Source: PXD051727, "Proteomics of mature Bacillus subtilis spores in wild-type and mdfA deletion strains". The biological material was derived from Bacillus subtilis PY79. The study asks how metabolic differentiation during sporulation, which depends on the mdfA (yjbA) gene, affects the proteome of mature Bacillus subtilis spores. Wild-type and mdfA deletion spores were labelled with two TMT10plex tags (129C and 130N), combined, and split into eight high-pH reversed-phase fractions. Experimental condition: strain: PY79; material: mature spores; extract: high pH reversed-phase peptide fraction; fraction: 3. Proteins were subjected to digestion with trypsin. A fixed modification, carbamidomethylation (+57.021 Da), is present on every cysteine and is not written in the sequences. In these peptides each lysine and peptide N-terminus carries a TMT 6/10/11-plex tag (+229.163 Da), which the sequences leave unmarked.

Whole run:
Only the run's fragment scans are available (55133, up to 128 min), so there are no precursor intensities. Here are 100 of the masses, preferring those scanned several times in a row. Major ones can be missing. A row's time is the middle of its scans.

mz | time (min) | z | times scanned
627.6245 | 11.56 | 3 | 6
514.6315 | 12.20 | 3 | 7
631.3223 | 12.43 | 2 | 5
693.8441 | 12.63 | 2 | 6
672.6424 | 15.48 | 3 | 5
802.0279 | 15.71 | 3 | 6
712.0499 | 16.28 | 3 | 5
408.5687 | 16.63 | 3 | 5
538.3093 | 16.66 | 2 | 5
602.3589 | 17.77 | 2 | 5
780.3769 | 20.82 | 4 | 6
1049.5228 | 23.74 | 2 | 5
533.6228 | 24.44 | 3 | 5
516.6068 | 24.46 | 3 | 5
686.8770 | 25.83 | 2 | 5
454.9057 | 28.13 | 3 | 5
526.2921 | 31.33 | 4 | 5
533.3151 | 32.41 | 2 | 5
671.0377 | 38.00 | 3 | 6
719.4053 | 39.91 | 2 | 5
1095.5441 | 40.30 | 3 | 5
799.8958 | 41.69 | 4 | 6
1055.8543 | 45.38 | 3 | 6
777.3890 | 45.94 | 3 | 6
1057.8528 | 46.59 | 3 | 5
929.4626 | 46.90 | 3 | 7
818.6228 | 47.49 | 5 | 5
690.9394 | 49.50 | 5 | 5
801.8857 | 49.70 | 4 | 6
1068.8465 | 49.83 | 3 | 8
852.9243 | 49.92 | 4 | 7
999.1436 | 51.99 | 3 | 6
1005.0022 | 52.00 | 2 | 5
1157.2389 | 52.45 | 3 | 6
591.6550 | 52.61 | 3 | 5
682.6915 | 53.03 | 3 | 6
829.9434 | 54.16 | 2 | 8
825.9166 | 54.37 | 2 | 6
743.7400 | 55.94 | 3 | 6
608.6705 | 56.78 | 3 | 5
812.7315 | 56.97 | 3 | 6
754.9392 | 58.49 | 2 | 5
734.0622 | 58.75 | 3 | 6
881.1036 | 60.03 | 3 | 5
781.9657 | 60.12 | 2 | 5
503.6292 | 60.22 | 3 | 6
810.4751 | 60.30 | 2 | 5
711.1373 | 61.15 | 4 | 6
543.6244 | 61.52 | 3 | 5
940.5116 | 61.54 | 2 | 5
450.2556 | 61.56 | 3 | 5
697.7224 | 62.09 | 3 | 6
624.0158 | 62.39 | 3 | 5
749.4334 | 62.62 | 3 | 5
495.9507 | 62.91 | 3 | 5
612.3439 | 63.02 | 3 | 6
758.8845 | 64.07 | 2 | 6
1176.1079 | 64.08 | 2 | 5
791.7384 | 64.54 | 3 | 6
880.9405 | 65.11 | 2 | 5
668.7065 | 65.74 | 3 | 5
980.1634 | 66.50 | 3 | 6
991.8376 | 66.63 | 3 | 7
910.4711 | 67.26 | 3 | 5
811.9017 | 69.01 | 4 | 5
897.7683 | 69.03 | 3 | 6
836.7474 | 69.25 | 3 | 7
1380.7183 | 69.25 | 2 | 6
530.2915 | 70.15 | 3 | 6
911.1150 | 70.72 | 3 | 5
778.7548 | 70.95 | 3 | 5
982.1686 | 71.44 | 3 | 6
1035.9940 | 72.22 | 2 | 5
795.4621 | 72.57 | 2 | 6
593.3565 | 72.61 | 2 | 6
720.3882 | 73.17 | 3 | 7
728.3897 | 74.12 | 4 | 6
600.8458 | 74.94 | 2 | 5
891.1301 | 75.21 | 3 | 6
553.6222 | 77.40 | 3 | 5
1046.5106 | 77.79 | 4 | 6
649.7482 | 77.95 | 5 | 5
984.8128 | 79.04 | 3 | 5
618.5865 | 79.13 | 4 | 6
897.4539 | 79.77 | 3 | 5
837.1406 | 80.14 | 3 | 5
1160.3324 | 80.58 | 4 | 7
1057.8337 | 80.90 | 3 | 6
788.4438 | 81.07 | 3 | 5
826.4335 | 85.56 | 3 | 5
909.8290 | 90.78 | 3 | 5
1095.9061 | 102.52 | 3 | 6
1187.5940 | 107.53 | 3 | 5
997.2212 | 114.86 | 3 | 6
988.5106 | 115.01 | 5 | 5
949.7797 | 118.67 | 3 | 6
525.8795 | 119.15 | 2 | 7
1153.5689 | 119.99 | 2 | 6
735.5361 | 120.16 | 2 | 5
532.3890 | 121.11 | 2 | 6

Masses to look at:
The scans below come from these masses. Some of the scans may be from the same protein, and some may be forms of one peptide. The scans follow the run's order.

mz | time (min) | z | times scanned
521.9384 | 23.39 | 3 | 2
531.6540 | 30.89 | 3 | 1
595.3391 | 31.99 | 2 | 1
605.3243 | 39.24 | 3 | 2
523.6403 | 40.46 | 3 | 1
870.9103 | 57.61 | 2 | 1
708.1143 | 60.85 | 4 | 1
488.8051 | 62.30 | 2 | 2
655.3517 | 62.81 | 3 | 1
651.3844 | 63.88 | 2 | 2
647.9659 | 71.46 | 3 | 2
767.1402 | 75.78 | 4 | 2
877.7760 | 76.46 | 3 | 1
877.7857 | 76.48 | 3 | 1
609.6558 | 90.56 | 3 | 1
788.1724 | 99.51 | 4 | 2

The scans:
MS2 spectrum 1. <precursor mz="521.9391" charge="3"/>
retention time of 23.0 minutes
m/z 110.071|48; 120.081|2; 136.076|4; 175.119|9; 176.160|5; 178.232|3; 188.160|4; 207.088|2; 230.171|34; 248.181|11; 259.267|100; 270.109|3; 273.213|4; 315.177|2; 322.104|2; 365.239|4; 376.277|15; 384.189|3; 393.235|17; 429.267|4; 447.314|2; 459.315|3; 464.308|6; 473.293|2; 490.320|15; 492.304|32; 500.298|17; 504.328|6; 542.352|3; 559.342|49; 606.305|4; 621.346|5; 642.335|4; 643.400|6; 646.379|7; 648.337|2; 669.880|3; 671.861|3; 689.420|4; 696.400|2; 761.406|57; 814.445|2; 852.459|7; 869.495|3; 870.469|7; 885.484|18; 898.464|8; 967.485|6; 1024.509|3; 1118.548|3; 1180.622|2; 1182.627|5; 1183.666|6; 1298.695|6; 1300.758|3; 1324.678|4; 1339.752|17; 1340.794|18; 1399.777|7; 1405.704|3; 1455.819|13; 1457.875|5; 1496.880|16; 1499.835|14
Suggested sequence: none found

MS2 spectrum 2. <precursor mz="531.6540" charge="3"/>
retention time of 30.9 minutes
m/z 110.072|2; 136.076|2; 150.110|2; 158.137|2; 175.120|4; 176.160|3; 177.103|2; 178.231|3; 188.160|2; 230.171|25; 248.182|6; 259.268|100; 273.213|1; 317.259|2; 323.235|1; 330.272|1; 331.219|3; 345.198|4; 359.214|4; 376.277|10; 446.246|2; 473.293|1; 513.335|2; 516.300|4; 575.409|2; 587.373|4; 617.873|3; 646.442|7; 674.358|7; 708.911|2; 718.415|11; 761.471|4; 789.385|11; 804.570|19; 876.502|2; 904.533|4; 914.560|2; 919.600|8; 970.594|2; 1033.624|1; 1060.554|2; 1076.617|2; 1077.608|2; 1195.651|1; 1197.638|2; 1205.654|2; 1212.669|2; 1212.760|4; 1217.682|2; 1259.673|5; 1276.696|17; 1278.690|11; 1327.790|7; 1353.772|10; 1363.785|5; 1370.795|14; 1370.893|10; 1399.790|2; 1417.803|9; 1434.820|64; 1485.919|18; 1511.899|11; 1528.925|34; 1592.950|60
Suggested sequence: ESIDDAKK
Reliability: 90%
What each peak is:
1592.950 → precursor+
230.171 → intact tag
804.570 → y(3)+
789.385 → b(5)+
376.277 → y(1)+
919.600 → y(4)+
674.358 → b(4)+
359.214 → b(1)+
617.873 → y(7)++
331.219 → a(1)+
446.246 → b(2)+
1217.682 → b(7)+

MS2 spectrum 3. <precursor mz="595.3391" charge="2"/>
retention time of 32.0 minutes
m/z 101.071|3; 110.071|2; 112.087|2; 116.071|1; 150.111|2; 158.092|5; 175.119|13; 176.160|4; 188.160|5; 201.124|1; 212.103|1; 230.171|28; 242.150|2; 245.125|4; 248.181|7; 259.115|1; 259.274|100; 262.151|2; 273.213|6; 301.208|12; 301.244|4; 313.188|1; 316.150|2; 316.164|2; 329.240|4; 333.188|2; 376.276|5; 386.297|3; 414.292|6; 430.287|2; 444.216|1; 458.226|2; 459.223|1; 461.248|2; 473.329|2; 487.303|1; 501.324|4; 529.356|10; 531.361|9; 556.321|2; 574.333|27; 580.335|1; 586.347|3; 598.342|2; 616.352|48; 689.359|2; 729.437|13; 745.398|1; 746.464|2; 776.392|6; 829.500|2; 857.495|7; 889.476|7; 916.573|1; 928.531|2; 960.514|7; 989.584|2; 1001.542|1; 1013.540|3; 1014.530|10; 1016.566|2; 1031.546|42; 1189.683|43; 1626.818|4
Suggested sequence: AISDIQASR
Reliability: 99%
What each peak is:
616.352 → b(4)+
1189.683 → precursor+
230.171 → intact tag
574.333 → y(5)+
175.119 → y(1)+
729.437 → b(5)+
301.208 → b(1)+
889.476 → y(8)+
857.495 → b(6)+
273.213 → a(1)+
414.292 → b(2)+
776.392 → y(7)+
158.092 → y(1)-NH3+
245.125 → y(2)-NH3+
501.324 → b(3)+
386.297 → a(2)+
101.071 → imm Q
473.329 → a(3)+
689.359 → y(6)+
461.248 → y(4)+
333.188 → y(3)+
598.342 → b(4)-H2O+
316.150 → internal-ISD
262.151 → y(2)+
928.531 → b(7)+
829.500 → a(6)+
556.321 → y(5)-H2O+
316.164 → y(3)-NH3+
112.087 → imm R-NH3
313.188 → internal-IQA

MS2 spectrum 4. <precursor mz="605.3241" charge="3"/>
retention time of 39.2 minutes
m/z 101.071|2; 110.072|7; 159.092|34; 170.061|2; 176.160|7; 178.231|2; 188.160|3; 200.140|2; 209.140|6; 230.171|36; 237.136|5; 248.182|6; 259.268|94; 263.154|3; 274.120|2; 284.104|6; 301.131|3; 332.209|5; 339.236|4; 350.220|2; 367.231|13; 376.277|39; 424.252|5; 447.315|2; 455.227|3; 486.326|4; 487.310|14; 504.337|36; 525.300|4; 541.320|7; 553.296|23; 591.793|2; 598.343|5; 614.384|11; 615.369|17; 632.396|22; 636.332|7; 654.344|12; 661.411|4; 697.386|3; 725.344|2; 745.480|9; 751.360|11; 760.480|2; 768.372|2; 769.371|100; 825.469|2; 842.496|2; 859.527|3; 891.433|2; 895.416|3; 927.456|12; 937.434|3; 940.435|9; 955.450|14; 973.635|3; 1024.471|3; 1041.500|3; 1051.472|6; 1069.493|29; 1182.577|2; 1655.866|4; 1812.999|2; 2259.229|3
Suggested sequence: HGETDWNLQQK
Reliability: 99%
What each peak is:
769.371 → b(5)+
376.277 → y(1)+
504.337 → y(2)+
230.171 → intact tag
159.092 → imm W
1069.493 → b(7)+
553.296 → b(3)+
632.396 → y(3)+
615.369 → y(3)-NH3+
955.450 → b(6)+
487.310 → y(2)-NH3+
367.231 → b(1)+
927.456 → a(6)+
654.344 → b(4)+
614.384 → y(3)-H2O+
751.360 → b(5)-H2O+
745.480 → y(4)+
636.332 → b(4)-H2O+
110.072 → imm H
424.252 → b(2)+
525.300 → a(3)+
339.236 → a(1)+
486.326 → y(2)-H2O+
937.434 → b(6)-H2O+
859.527 → y(5)+
1041.500 → a(7)+
301.131 → internal-WN
591.793 → b(8)++
101.071 → imm Q
842.496 → y(5)-NH3+
1182.577 → b(8)+

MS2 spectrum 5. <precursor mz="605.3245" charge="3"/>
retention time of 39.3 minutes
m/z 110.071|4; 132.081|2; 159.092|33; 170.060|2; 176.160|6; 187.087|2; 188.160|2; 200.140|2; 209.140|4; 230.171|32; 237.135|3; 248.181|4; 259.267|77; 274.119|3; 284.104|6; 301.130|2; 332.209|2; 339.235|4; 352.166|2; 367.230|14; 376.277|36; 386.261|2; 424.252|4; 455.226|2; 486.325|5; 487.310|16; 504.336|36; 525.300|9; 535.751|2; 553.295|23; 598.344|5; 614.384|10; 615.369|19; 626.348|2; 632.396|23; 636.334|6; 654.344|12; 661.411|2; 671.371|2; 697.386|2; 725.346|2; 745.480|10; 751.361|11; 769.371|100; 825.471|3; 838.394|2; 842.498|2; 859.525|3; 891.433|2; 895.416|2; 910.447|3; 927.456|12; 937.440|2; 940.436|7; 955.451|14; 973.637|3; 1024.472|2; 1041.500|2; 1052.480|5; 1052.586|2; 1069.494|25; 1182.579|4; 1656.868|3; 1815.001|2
Same precursor as scan 4 and at about the same time. The peaks in common include that scan's b(6)+, b(7)+, b(8)+, y(1)+, y(2)+, y(3)+, y(4)+ and y(5)+.
Suggested sequence: HGETDWNLQQK
Reliability: 99%
What each peak is:
769.371 → b(5)+
504.336 → y(2)+
376.277 → y(1)+
159.092 → imm W
230.171 → intact tag
1069.494 → b(7)+
632.396 → y(3)+
553.295 → b(3)+
615.369 → y(3)-NH3+
487.310 → y(2)-NH3+
955.451 → b(6)+
367.230 → b(1)+
927.456 → a(6)+
654.344 → b(4)+
751.361 → b(5)-H2O+
745.480 → y(4)+
614.384 → y(3)-H2O+
525.300 → a(3)+
636.334 → b(4)-H2O+
486.325 → y(2)-H2O+
424.252 → b(2)+
1182.579 → b(8)+
339.235 → a(1)+
110.071 → imm H
859.525 → y(5)+
1041.500 → a(7)+
301.130 → internal-WN
626.348 → a(4)+
937.440 → b(6)-H2O+
842.498 → y(5)-NH3+

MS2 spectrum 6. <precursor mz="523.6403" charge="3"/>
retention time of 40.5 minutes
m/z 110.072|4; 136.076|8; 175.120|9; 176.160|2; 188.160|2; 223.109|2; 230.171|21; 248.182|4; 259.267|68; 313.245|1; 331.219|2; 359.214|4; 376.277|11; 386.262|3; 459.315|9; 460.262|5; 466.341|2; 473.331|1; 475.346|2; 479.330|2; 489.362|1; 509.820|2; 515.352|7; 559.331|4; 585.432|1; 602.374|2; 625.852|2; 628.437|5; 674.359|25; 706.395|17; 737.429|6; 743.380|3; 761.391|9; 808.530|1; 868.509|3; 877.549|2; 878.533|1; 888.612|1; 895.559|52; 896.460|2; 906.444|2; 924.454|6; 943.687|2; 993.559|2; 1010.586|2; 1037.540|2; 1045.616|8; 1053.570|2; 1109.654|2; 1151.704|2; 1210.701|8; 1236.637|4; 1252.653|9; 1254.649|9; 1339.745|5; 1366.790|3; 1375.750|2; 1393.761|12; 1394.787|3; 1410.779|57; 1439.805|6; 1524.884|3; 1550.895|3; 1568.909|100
Suggested sequence: ETVDSYIKR
Reliability: 99%
What each peak is:
1568.909 → precursor+
895.559 → y(5)+
674.359 → b(4)+
230.171 → intact tag
761.391 → b(5)+
175.120 → y(1)+
1210.701 → y(8)+
136.076 → imm Y
515.352 → y(2)-NH3+
924.454 → b(6)+
460.262 → b(2)+
628.437 → y(3)-NH3+
359.214 → b(1)+
559.331 → b(3)+
1394.787 → b(8)+
743.380 → b(5)-H2O+
1010.586 → y(6)+
993.559 → y(6)-NH3+
896.460 → a(6)+
1109.654 → y(7)+
1037.540 → b(7)+
906.444 → b(6)-H2O+
331.219 → a(1)+
877.549 → y(5)-H2O+
878.533 → y(5)-NH3+
808.530 → y(4)+

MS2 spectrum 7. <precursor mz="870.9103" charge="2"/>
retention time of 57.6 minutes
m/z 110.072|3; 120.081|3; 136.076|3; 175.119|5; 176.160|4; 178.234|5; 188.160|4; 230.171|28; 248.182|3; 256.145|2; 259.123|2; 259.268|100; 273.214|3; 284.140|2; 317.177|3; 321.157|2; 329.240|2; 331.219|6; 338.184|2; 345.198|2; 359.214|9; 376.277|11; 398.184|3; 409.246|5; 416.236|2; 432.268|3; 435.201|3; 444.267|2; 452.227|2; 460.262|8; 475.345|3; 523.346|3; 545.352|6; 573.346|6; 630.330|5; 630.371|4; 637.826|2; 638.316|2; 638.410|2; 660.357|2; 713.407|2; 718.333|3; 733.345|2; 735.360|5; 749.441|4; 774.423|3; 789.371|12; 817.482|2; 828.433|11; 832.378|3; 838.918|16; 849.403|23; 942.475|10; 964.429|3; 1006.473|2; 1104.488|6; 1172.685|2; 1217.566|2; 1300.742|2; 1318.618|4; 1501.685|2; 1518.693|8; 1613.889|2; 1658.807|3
Suggested sequence: ETIGM(+15.99)DNPWNYR
Reliability: 99%
What each peak is:
230.171 → intact tag
849.403 → y(6)+
838.918 → precursor-CH4SO++
828.433 → b(6)-CH4SO+
942.475 → b(7)-CH4SO+
359.214 → b(1)+
460.262 → b(2)+
545.352 → a(3)+
331.219 → a(1)+
1104.488 → y(9)-CH4SO+
573.346 → b(3)+
175.119 → y(1)+
735.360 → y(5)+
1318.618 → y(11)-CH4SO+
630.371 → b(4)+
964.429 → y(7)+
398.184 → internal-NPW
136.076 → imm Y
435.201 → y(3)-NH3+
832.378 → y(6)-NH3+
718.333 → y(5)-NH3+
432.268 → a(2)+
338.184 → y(2)+
713.407 → b(5)-CH4SO+
1006.473 → b(7)+
321.157 → y(2)-NH3+
452.227 → y(3)+

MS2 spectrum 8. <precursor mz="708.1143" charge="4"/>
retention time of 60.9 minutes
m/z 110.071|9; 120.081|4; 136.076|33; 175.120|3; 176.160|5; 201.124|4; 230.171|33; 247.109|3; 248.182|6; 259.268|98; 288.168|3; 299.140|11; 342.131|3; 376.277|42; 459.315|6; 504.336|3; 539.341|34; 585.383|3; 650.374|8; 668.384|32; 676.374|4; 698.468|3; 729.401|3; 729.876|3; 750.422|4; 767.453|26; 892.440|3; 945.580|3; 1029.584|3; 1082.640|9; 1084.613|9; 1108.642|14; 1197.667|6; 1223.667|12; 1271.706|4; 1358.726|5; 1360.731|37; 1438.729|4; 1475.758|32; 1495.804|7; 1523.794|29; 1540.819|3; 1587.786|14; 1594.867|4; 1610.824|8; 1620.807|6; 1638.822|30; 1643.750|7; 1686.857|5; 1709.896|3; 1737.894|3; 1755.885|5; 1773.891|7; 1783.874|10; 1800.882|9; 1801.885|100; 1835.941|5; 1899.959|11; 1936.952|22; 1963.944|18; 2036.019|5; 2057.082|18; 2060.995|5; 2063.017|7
Suggested sequence: GSAAADN(+0.98)SRPTTVEVSTADFVM(+15.99)K
Reliability: 35%
What each peak is:
376.277 → y(1)+
230.171 → intact tag
1587.786 → b(14)+
1773.891 → b(16)+
459.315 → y(2)-CH4SO+
2060.995 → b(19)+
1755.885 → b(16)-H2O+
1686.857 → b(15)+
120.081 → imm F
729.876 → b(13)++

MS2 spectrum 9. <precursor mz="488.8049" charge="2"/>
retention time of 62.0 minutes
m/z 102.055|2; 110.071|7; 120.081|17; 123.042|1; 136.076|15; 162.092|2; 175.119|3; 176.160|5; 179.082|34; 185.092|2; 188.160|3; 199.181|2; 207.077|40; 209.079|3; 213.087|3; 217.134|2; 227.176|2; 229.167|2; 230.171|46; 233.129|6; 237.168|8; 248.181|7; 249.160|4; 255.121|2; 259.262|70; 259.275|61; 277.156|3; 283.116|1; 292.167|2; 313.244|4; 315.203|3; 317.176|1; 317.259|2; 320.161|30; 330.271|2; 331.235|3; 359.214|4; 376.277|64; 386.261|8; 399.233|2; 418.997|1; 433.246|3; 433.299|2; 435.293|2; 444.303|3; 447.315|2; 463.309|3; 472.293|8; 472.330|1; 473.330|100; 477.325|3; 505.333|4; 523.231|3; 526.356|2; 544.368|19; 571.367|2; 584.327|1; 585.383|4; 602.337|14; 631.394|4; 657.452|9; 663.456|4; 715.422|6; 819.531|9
Suggested sequence: unidentified

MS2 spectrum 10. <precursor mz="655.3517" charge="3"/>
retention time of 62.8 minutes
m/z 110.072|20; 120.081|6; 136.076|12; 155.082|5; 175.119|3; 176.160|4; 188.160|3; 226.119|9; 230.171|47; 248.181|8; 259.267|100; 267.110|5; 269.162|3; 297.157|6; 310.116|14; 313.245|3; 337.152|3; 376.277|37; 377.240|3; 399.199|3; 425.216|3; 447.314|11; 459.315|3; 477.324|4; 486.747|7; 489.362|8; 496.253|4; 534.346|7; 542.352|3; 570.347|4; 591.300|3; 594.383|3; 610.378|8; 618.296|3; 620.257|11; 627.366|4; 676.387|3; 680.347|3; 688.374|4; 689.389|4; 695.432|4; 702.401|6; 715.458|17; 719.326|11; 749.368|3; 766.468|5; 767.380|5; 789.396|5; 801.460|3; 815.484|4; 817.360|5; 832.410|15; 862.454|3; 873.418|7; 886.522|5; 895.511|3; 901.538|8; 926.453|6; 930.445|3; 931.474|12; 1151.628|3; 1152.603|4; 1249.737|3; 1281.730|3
Suggested sequence: DCDVLVHEATFAK selected as M+1
Reliability: 90%
What each peak is:
230.171 → intact tag
376.277 → y(1)+
110.072 → imm H
832.410 → b(5)+
931.474 → b(6)+
447.314 → y(2)+
620.257 → b(3)+
719.326 → b(4)+
120.081 → imm F
766.468 → y(5)+
695.432 → y(4)+
895.511 → y(6)+
594.383 → y(3)+

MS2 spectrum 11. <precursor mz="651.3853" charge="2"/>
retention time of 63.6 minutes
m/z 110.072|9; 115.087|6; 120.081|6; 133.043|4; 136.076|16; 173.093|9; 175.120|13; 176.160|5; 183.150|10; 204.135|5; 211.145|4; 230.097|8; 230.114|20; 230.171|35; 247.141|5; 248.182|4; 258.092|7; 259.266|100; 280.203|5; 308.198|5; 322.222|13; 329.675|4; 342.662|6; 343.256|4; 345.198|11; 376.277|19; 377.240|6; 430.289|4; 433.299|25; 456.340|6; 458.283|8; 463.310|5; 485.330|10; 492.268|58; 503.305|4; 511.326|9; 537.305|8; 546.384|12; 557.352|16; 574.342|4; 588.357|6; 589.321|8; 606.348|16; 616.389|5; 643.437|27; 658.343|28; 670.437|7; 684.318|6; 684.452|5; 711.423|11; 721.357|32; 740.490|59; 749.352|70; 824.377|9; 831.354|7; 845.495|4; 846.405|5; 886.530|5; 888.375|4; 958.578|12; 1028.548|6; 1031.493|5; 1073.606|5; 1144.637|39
Suggested sequence: DIVIQSLER
Reliability: 90%
What each peak is:
230.171 → intact tag
557.352 → b(3)+
175.120 → y(1)+
345.198 → b(1)+
458.283 → b(2)+
670.437 → b(4)+
430.289 → a(2)+

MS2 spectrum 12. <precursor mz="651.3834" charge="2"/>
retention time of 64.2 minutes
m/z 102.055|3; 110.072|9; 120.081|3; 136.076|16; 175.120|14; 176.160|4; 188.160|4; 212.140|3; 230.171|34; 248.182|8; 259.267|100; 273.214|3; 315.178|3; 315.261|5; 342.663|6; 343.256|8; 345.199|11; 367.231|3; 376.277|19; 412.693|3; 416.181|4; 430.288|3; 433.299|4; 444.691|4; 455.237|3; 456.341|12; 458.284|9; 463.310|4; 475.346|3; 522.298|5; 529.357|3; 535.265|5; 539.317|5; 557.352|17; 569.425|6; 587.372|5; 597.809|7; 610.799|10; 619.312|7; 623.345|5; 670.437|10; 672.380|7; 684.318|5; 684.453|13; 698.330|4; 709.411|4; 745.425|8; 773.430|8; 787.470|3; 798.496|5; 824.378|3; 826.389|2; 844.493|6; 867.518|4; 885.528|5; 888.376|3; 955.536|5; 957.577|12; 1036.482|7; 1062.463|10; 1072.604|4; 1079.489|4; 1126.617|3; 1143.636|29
Same precursor as scan 11. The peaks in common include that scan's b(1)+, b(2)+, b(3)+, b(4)+ and y(1)+.
Suggested sequence: DIVIQSLER
Reliability: 99%
What each peak is:
230.171 → intact tag
557.352 → b(3)+
175.120 → y(1)+
957.577 → y(8)+
345.199 → b(1)+
670.437 → b(4)+
458.284 → b(2)+
745.425 → y(6)+
844.493 → y(7)+
885.528 → b(6)+
798.496 → b(5)+
867.518 → b(6)-H2O+
430.288 → a(2)+
102.055 → imm E
529.357 → a(3)+

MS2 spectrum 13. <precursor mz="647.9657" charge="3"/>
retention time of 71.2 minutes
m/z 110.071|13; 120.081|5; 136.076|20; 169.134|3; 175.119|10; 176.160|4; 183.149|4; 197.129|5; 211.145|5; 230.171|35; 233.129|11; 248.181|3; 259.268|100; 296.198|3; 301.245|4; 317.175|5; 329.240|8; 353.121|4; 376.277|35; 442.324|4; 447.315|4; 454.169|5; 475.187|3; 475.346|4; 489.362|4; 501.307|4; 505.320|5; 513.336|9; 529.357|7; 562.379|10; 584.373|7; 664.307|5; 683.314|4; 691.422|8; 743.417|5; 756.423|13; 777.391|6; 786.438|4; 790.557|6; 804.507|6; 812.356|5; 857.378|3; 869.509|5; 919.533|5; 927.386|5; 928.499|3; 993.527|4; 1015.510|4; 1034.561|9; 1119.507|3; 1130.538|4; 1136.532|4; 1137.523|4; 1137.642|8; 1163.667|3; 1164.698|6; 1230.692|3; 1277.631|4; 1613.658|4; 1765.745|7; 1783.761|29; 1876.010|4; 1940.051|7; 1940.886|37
Suggested sequence: no confident match

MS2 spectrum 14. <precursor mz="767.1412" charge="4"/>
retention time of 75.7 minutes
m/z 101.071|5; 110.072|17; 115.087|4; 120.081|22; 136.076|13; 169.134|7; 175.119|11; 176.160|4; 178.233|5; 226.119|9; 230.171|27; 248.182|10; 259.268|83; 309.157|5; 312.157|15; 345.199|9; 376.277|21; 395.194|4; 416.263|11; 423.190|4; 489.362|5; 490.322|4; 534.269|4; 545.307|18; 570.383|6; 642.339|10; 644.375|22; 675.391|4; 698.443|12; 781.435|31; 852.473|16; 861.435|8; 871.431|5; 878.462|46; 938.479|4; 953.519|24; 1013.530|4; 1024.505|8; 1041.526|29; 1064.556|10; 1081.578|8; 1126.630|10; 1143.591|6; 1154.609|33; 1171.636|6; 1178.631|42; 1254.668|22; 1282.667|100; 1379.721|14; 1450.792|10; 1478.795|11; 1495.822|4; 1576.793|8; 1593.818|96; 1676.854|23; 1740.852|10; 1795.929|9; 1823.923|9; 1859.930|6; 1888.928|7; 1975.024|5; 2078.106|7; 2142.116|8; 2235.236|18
Suggested sequence: DYRVDYIQPVDM(+15.99)FPQTAHVEAVAR
Reliability: 99%
What each peak is:
1282.667 → b(8)+
1593.818 → b(11)+
878.462 → b(5)+
1178.631 → y(11)+
1154.609 → b(7)+
781.435 → y(7)+
1041.526 → b(6)+
230.171 → intact tag
953.519 → y(9)+
1676.854 → b(12)-CH4SO+
120.081 → imm F
1254.668 → a(8)+
644.375 → y(6)+
545.307 → y(5)+
110.072 → imm H
852.473 → y(8)+
312.157 → internal-PVD
1379.721 → b(9)+
136.076 → imm Y
175.119 → y(1)+
1478.795 → b(10)+
416.263 → y(4)+
1064.556 → y(10)-NH3+
1740.852 → b(12)+
1450.792 → a(10)+
1823.923 → b(13)-CH4SO+
226.119 → internal-QP
345.199 → b(1)+
861.435 → b(5)-NH3+
1576.793 → b(11)-NH3+
1024.505 → b(6)-NH3+
1081.578 → y(10)+
101.071 → imm Q
534.269 → internal-YRVD
1013.530 → a(6)+

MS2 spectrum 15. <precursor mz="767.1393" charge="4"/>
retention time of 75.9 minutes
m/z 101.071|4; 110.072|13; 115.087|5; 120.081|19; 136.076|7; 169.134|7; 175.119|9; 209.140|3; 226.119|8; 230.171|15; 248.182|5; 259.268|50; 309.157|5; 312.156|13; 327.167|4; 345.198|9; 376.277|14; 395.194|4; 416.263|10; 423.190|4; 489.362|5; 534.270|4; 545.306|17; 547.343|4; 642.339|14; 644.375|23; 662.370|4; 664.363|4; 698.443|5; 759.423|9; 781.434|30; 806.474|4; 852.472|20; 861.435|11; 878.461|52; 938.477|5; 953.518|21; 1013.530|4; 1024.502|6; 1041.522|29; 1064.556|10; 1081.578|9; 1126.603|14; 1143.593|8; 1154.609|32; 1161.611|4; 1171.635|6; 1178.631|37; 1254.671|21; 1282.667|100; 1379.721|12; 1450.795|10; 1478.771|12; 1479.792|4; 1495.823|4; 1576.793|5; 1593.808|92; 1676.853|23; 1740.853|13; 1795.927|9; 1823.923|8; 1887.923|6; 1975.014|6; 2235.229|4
The same precursor as scan 14 and at about the same time. Recurring here: scan 14's y(4)+, y(5)+, y(6)+, y(7)+, y(8)+, y(9)+, y(10)+ and y(11)+.
Suggested sequence: DYRVDYIQPVDM(+15.99)FPQTAHVEAVAR
Reliability: 99%
What each peak is:
1282.667 → b(8)+
1593.808 → b(11)+
878.461 → b(5)+
1178.631 → y(11)+
1154.609 → b(7)+
781.434 → y(7)+
1041.522 → b(6)+
1676.853 → b(12)-CH4SO+
644.375 → y(6)+
1254.671 → a(8)+
953.518 → y(9)+
852.472 → y(8)+
120.081 → imm F
545.306 → y(5)+
230.171 → intact tag
110.072 → imm H
312.156 → internal-PVD
1740.853 → b(12)+
1379.721 → b(9)+
861.435 → b(5)-NH3+
416.263 → y(4)+
1064.556 → y(10)-NH3+
345.198 → b(1)+
1081.578 → y(10)+
175.119 → y(1)+
226.119 → internal-QP
1823.923 → b(13)-CH4SO+
136.076 → imm Y
1887.923 → b(13)+
1024.502 → b(6)-NH3+
1576.793 → b(11)-NH3+
309.157 → internal-PQT-H2O
1013.530 → a(6)+
664.363 → b(3)+
327.167 → internal-PQT
1161.611 → y(11)-NH3+
101.071 → imm Q
534.270 → internal-YRVD

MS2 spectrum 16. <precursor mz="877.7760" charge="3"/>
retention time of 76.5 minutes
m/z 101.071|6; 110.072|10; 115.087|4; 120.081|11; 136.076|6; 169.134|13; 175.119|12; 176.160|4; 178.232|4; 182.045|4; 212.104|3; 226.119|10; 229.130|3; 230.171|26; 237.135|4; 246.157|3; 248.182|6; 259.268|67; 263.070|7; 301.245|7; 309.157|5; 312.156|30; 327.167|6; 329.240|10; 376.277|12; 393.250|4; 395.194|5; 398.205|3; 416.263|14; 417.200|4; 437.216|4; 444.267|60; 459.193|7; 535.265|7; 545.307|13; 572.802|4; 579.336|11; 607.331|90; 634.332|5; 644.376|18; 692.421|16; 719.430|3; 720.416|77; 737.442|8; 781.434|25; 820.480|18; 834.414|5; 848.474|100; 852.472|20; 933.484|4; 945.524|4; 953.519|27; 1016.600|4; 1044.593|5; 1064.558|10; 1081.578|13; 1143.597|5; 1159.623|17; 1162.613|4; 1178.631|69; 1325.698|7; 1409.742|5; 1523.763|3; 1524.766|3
Relative to scan 15, this peptide measures about 434.22 Da lighter. The peaks in common include that scan's y(4)+, y(5)+, y(6)+, y(7)+, y(8)+, y(9)+, y(10)+ and y(11)+.
Suggested sequence: VDYIQPVDM(+15.99)FPQTAHVEAVAR
Reliability: 90%
What each peak is:
848.474 → b(5)+
607.331 → b(3)+
720.416 → b(4)+
1178.631 → y(11)+
444.267 → b(2)+
312.156 → internal-PVD
953.519 → y(9)+
230.171 → intact tag
781.434 → y(7)+
852.472 → y(8)+
644.376 → y(6)+
820.480 → a(5)+
1159.623 → b(8)+
692.421 → a(4)+
416.263 → y(4)+
545.307 → y(5)+
1081.578 → y(10)+
175.119 → y(1)+
120.081 → imm F
579.336 → a(3)+
110.072 → imm H
226.119 → internal-QP
1064.558 → y(10)-NH3+
329.240 → b(1)+
301.245 → a(1)+
459.193 → internal-PVDM(+15.99)
535.265 → internal-PQTAH
1325.698 → y(12)+
263.070 → internal-DM(+15.99)
136.076 → imm Y
101.071 → imm Q
327.167 → internal-PQT
1044.593 → b(7)+
309.157 → internal-PQT-H2O
634.332 → internal-PQTAHV
437.216 → internal-AHVE
237.135 → internal-HV
1016.600 → a(7)+
945.524 → b(6)+
398.205 → internal-PQTA
1524.766 → y(14)-CH4SO+ iso1
229.130 → y(2)-NH3+
1523.763 → y(14)-CH4SO+
246.157 → y(2)+

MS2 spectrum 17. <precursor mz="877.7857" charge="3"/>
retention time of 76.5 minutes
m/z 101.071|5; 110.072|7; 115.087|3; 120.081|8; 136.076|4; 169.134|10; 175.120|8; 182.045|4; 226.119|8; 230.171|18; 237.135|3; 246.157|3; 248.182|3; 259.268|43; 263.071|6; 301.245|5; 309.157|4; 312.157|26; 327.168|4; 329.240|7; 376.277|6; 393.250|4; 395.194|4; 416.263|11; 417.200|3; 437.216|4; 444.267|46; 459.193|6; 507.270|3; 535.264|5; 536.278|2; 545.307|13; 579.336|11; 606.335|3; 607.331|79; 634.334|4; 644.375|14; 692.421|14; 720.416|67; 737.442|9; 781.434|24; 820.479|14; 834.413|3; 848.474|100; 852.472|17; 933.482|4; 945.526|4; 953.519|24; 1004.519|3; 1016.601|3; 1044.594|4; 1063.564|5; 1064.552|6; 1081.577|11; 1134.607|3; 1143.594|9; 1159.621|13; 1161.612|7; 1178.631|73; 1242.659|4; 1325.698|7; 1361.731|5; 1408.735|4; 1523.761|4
Same precursor as scan 16 and at about the same time. The peaks in common include that scan's y(5)+, y(6)+, y(7)+, y(8)+, y(9)+, y(10)+, y(11)+ and y(12)+.
Suggested sequence: VDYIQPVDM(+15.99)FPQTAHVEAVAR
Reliability: 99%
What each peak is:
848.474 → b(5)+
607.331 → b(3)+
1178.631 → y(11)+
720.416 → b(4)+
444.267 → b(2)+
312.157 → internal-PVD
781.434 → y(7)+
953.519 → y(9)+
230.171 → intact tag
852.472 → y(8)+
644.375 → y(6)+
820.479 → a(5)+
692.421 → a(4)+
1159.621 → b(8)+
545.307 → y(5)+
416.263 → y(4)+
1081.577 → y(10)+
579.336 → a(3)+
120.081 → imm F
175.120 → y(1)+
226.119 → internal-QP
1161.612 → y(11)-NH3+
329.240 → b(1)+
110.072 → imm H
1325.698 → y(12)+
459.193 → internal-PVDM(+15.99)
1064.552 → y(10)-NH3+
263.071 → internal-DM(+15.99)
301.245 → a(1)+
535.264 → internal-PQTAH
1063.564 → y(10)-H2O+
101.071 → imm Q
1523.761 → y(14)-CH4SO+
437.216 → internal-AHVE
1044.594 → b(7)+
1408.735 → y(13)-CH4SO+
327.168 → internal-PQT
1242.659 → b(9)-CH4SO+
634.334 → internal-PQTAHV
136.076 → imm Y
945.526 → b(6)+
309.157 → internal-PQT-H2O
246.157 → y(2)+
237.135 → internal-HV
1016.601 → a(7)+

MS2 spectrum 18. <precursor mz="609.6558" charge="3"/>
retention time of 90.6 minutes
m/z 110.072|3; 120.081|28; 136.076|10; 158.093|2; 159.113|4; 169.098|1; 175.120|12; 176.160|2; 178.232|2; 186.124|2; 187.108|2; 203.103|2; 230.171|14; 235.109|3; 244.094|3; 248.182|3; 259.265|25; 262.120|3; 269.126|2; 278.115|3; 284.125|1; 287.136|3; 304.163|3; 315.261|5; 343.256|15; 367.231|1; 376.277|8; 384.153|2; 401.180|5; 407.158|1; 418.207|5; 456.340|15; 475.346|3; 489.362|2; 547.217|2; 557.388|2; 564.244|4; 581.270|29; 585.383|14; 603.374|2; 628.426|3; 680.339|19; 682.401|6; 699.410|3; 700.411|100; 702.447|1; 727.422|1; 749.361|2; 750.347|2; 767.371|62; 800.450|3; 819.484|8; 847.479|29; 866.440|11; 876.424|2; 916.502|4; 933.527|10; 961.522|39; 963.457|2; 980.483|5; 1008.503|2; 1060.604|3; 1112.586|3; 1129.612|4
Suggested sequence: ILEDFNVSVYNER
Reliability: 99%
What each peak is:
700.411 → b(4)+
767.371 → y(6)+
961.522 → b(6)+
581.270 → y(4)+
847.479 → b(5)+
120.081 → imm F
680.339 → y(5)+
456.340 → b(2)+
343.256 → b(1)+
585.383 → b(3)+
230.171 → intact tag
175.120 → y(1)+
866.440 → y(7)+
933.527 → a(6)+
136.076 → imm Y
819.484 → a(5)+
682.401 → b(4)-H2O+
315.261 → a(1)+
980.483 → y(8)+
401.180 → y(3)-NH3+
418.207 → y(3)+
159.113 → internal-VS-CO
564.244 → y(4)-NH3+
1129.612 → b(8)-H2O+
304.163 → y(2)+
278.115 → internal-YN
287.136 → y(2)-NH3+
262.120 → internal-FN
244.094 → internal-NE
557.388 → a(3)+
187.108 → internal-VS
158.093 → y(1)-NH3+
963.457 → y(8)-NH3+
750.347 → y(6)-NH3+
749.361 → y(6)-H2O+
169.098 → internal-VS-H2O
407.158 → internal-YNE

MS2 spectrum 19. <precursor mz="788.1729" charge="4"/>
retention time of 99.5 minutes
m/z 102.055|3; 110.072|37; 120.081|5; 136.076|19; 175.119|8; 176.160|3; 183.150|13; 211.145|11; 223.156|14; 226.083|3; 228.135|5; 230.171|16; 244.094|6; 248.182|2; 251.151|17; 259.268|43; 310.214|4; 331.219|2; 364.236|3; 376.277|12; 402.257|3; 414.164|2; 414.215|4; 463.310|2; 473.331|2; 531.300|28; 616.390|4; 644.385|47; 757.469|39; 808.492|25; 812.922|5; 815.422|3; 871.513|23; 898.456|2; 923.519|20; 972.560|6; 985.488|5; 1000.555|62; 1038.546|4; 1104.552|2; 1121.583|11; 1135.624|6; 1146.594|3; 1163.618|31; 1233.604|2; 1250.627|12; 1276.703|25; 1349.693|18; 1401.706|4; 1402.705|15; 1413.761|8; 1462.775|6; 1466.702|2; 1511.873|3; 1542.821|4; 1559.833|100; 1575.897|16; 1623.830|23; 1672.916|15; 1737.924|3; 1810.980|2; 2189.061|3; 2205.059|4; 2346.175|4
Suggested sequence: TAEIINEYLHLPIVEM(+15.99)DDFKER
Reliability: 99%
What each peak is:
1559.833 → y(11)-CH4SO+
1000.555 → b(7)+
644.385 → b(4)+
757.469 → b(5)+
110.072 → imm H
1163.618 → b(8)+
531.300 → b(3)+
808.492 → y(4)+
1276.703 → b(9)+
1623.830 → y(11)+
871.513 → b(6)+
923.519 → y(5)+
136.076 → imm Y
1349.693 → y(9)-CH4SO+
251.151 → internal-LH
230.171 → intact tag
1672.916 → y(12)-CH4SO+
223.156 → internal-LH-CO
183.150 → internal-LP-CO
1250.627 → y(8)-CH4SO+
211.145 → internal-LP
1121.583 → y(7)-CH4SO+
1413.761 → b(10)+
175.119 → y(1)+
244.094 → internal-NE
1135.624 → a(8)+
1462.775 → y(10)-CH4SO+
972.560 → a(7)+
120.081 → imm F
228.135 → internal-IN
616.390 → a(4)+
1038.546 → y(6)+
414.215 → internal-YLH
310.214 → internal-PIV
364.236 → internal-LHL
1146.594 → b(8)-NH3+
402.257 → b(2)+
226.083 → internal-NE-H2O
102.055 → imm E
331.219 → b(1)+

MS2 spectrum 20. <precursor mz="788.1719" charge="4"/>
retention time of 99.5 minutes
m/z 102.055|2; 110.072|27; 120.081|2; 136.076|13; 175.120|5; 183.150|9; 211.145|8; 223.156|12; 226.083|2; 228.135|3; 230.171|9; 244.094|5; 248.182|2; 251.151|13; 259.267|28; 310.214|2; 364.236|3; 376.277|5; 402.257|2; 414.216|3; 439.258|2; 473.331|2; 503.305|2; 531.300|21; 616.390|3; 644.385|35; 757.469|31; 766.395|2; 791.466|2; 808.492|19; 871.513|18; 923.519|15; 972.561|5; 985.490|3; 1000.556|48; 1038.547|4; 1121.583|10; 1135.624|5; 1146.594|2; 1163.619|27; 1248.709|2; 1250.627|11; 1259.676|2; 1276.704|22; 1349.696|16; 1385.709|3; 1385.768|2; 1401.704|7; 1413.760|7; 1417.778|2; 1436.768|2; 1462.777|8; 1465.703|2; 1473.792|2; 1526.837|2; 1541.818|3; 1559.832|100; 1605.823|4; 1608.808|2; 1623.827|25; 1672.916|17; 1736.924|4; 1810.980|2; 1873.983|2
The same precursor as scan 19 and at about the same time. Recurring here: that scan's b(8)+, b(9)+, b(10)+, y(1)+, y(4)+, y(5)+, y(6)+ and y(11)+.
Suggested sequence: TAEIINEYLHLPIVEM(+15.99)DDFKER
Reliability: 99%
What each peak is:
1559.832 → y(11)-CH4SO+
1000.556 → b(7)+
644.385 → b(4)+
757.469 → b(5)+
110.072 → imm H
1163.619 → b(8)+
1623.827 → y(11)+
1276.704 → b(9)+
531.300 → b(3)+
808.492 → y(4)+
871.513 → b(6)+
1672.916 → y(12)-CH4SO+
1349.696 → y(9)-CH4SO+
923.519 → y(5)+
136.076 → imm Y
251.151 → internal-LH
223.156 → internal-LH-CO
1250.627 → y(8)-CH4SO+
1121.583 → y(7)-CH4SO+
183.150 → internal-LP-CO
230.171 → intact tag
211.145 → internal-LP
1462.777 → y(10)-CH4SO+
1413.760 → b(10)+
1135.624 → a(8)+
175.120 → y(1)+
972.561 → a(7)+
244.094 → internal-NE
1736.924 → y(12)+
1038.547 → y(6)+
1605.823 → y(11)-H2O+
616.390 → a(4)+
414.216 → internal-YLH
228.135 → internal-IN
364.236 → internal-LHL
310.214 → internal-PIV
1873.983 → y(13)+
226.083 → internal-NE-H2O
120.081 → imm F
1526.837 → b(11)+
439.258 → internal-PIVE
1385.768 → a(10)+
503.305 → a(3)+
102.055 → imm E
1146.594 → b(8)-NH3+
1259.676 → b(9)-NH3+
1248.709 → a(9)+
402.257 → b(2)+
791.466 → y(4)-NH3+

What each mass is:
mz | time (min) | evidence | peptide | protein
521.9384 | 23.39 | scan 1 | unassigned | -
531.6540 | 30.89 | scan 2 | ESIDDAKK | yfjO
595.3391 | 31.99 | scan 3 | AISDIQASR | yrbE
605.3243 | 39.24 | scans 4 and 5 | HGETDWNLQQK | phoE
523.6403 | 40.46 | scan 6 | ETVDSYIKR | gdpP
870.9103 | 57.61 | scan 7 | ETIGM(+15.99)DNPWNYR | yfjO
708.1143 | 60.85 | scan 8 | GSAAADN(+0.98)SRPTTVEVSTADFVM(+15.99)K (only a guess) | yrbE, if the peptide is right
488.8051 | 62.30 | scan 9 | unassigned | -
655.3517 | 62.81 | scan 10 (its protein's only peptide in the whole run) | DCDVLVHEATFAK selected as M+1 | rnz (rests on one peptide)
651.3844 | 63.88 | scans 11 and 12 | DIVIQSLER | yfjO
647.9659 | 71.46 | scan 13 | unassigned | -
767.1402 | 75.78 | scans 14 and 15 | DYRVDYIQPVDM(+15.99)FPQTAHVEAVAR | yfjO
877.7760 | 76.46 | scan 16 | VDYIQPVDM(+15.99)FPQTAHVEAVAR | yfjO
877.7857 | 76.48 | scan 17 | VDYIQPVDM(+15.99)FPQTAHVEAVAR | yfjO
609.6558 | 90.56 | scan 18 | ILEDFNVSVYNER | yfjO
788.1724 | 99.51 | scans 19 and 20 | TAEIINEYLHLPIVEM(+15.99)DDFKER | phoE

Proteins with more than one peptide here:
- Scans 2, 7, 11, 12, 14, 15, 16, 17 and 18: 6 peptides of Uncharacterized RNA methyltransferase YfjO (yfjO, O31545). These scans cover residues 107-115, 128-139, 189-201, 350-357 and 436-459 of its 466 residues.
- Scans 4, 5, 19 and 20: 2 peptides of Uncharacterized phosphatase PhoE (phoE, O07617). These scans cover residues 9-19 and 62-83 of its 193 residues.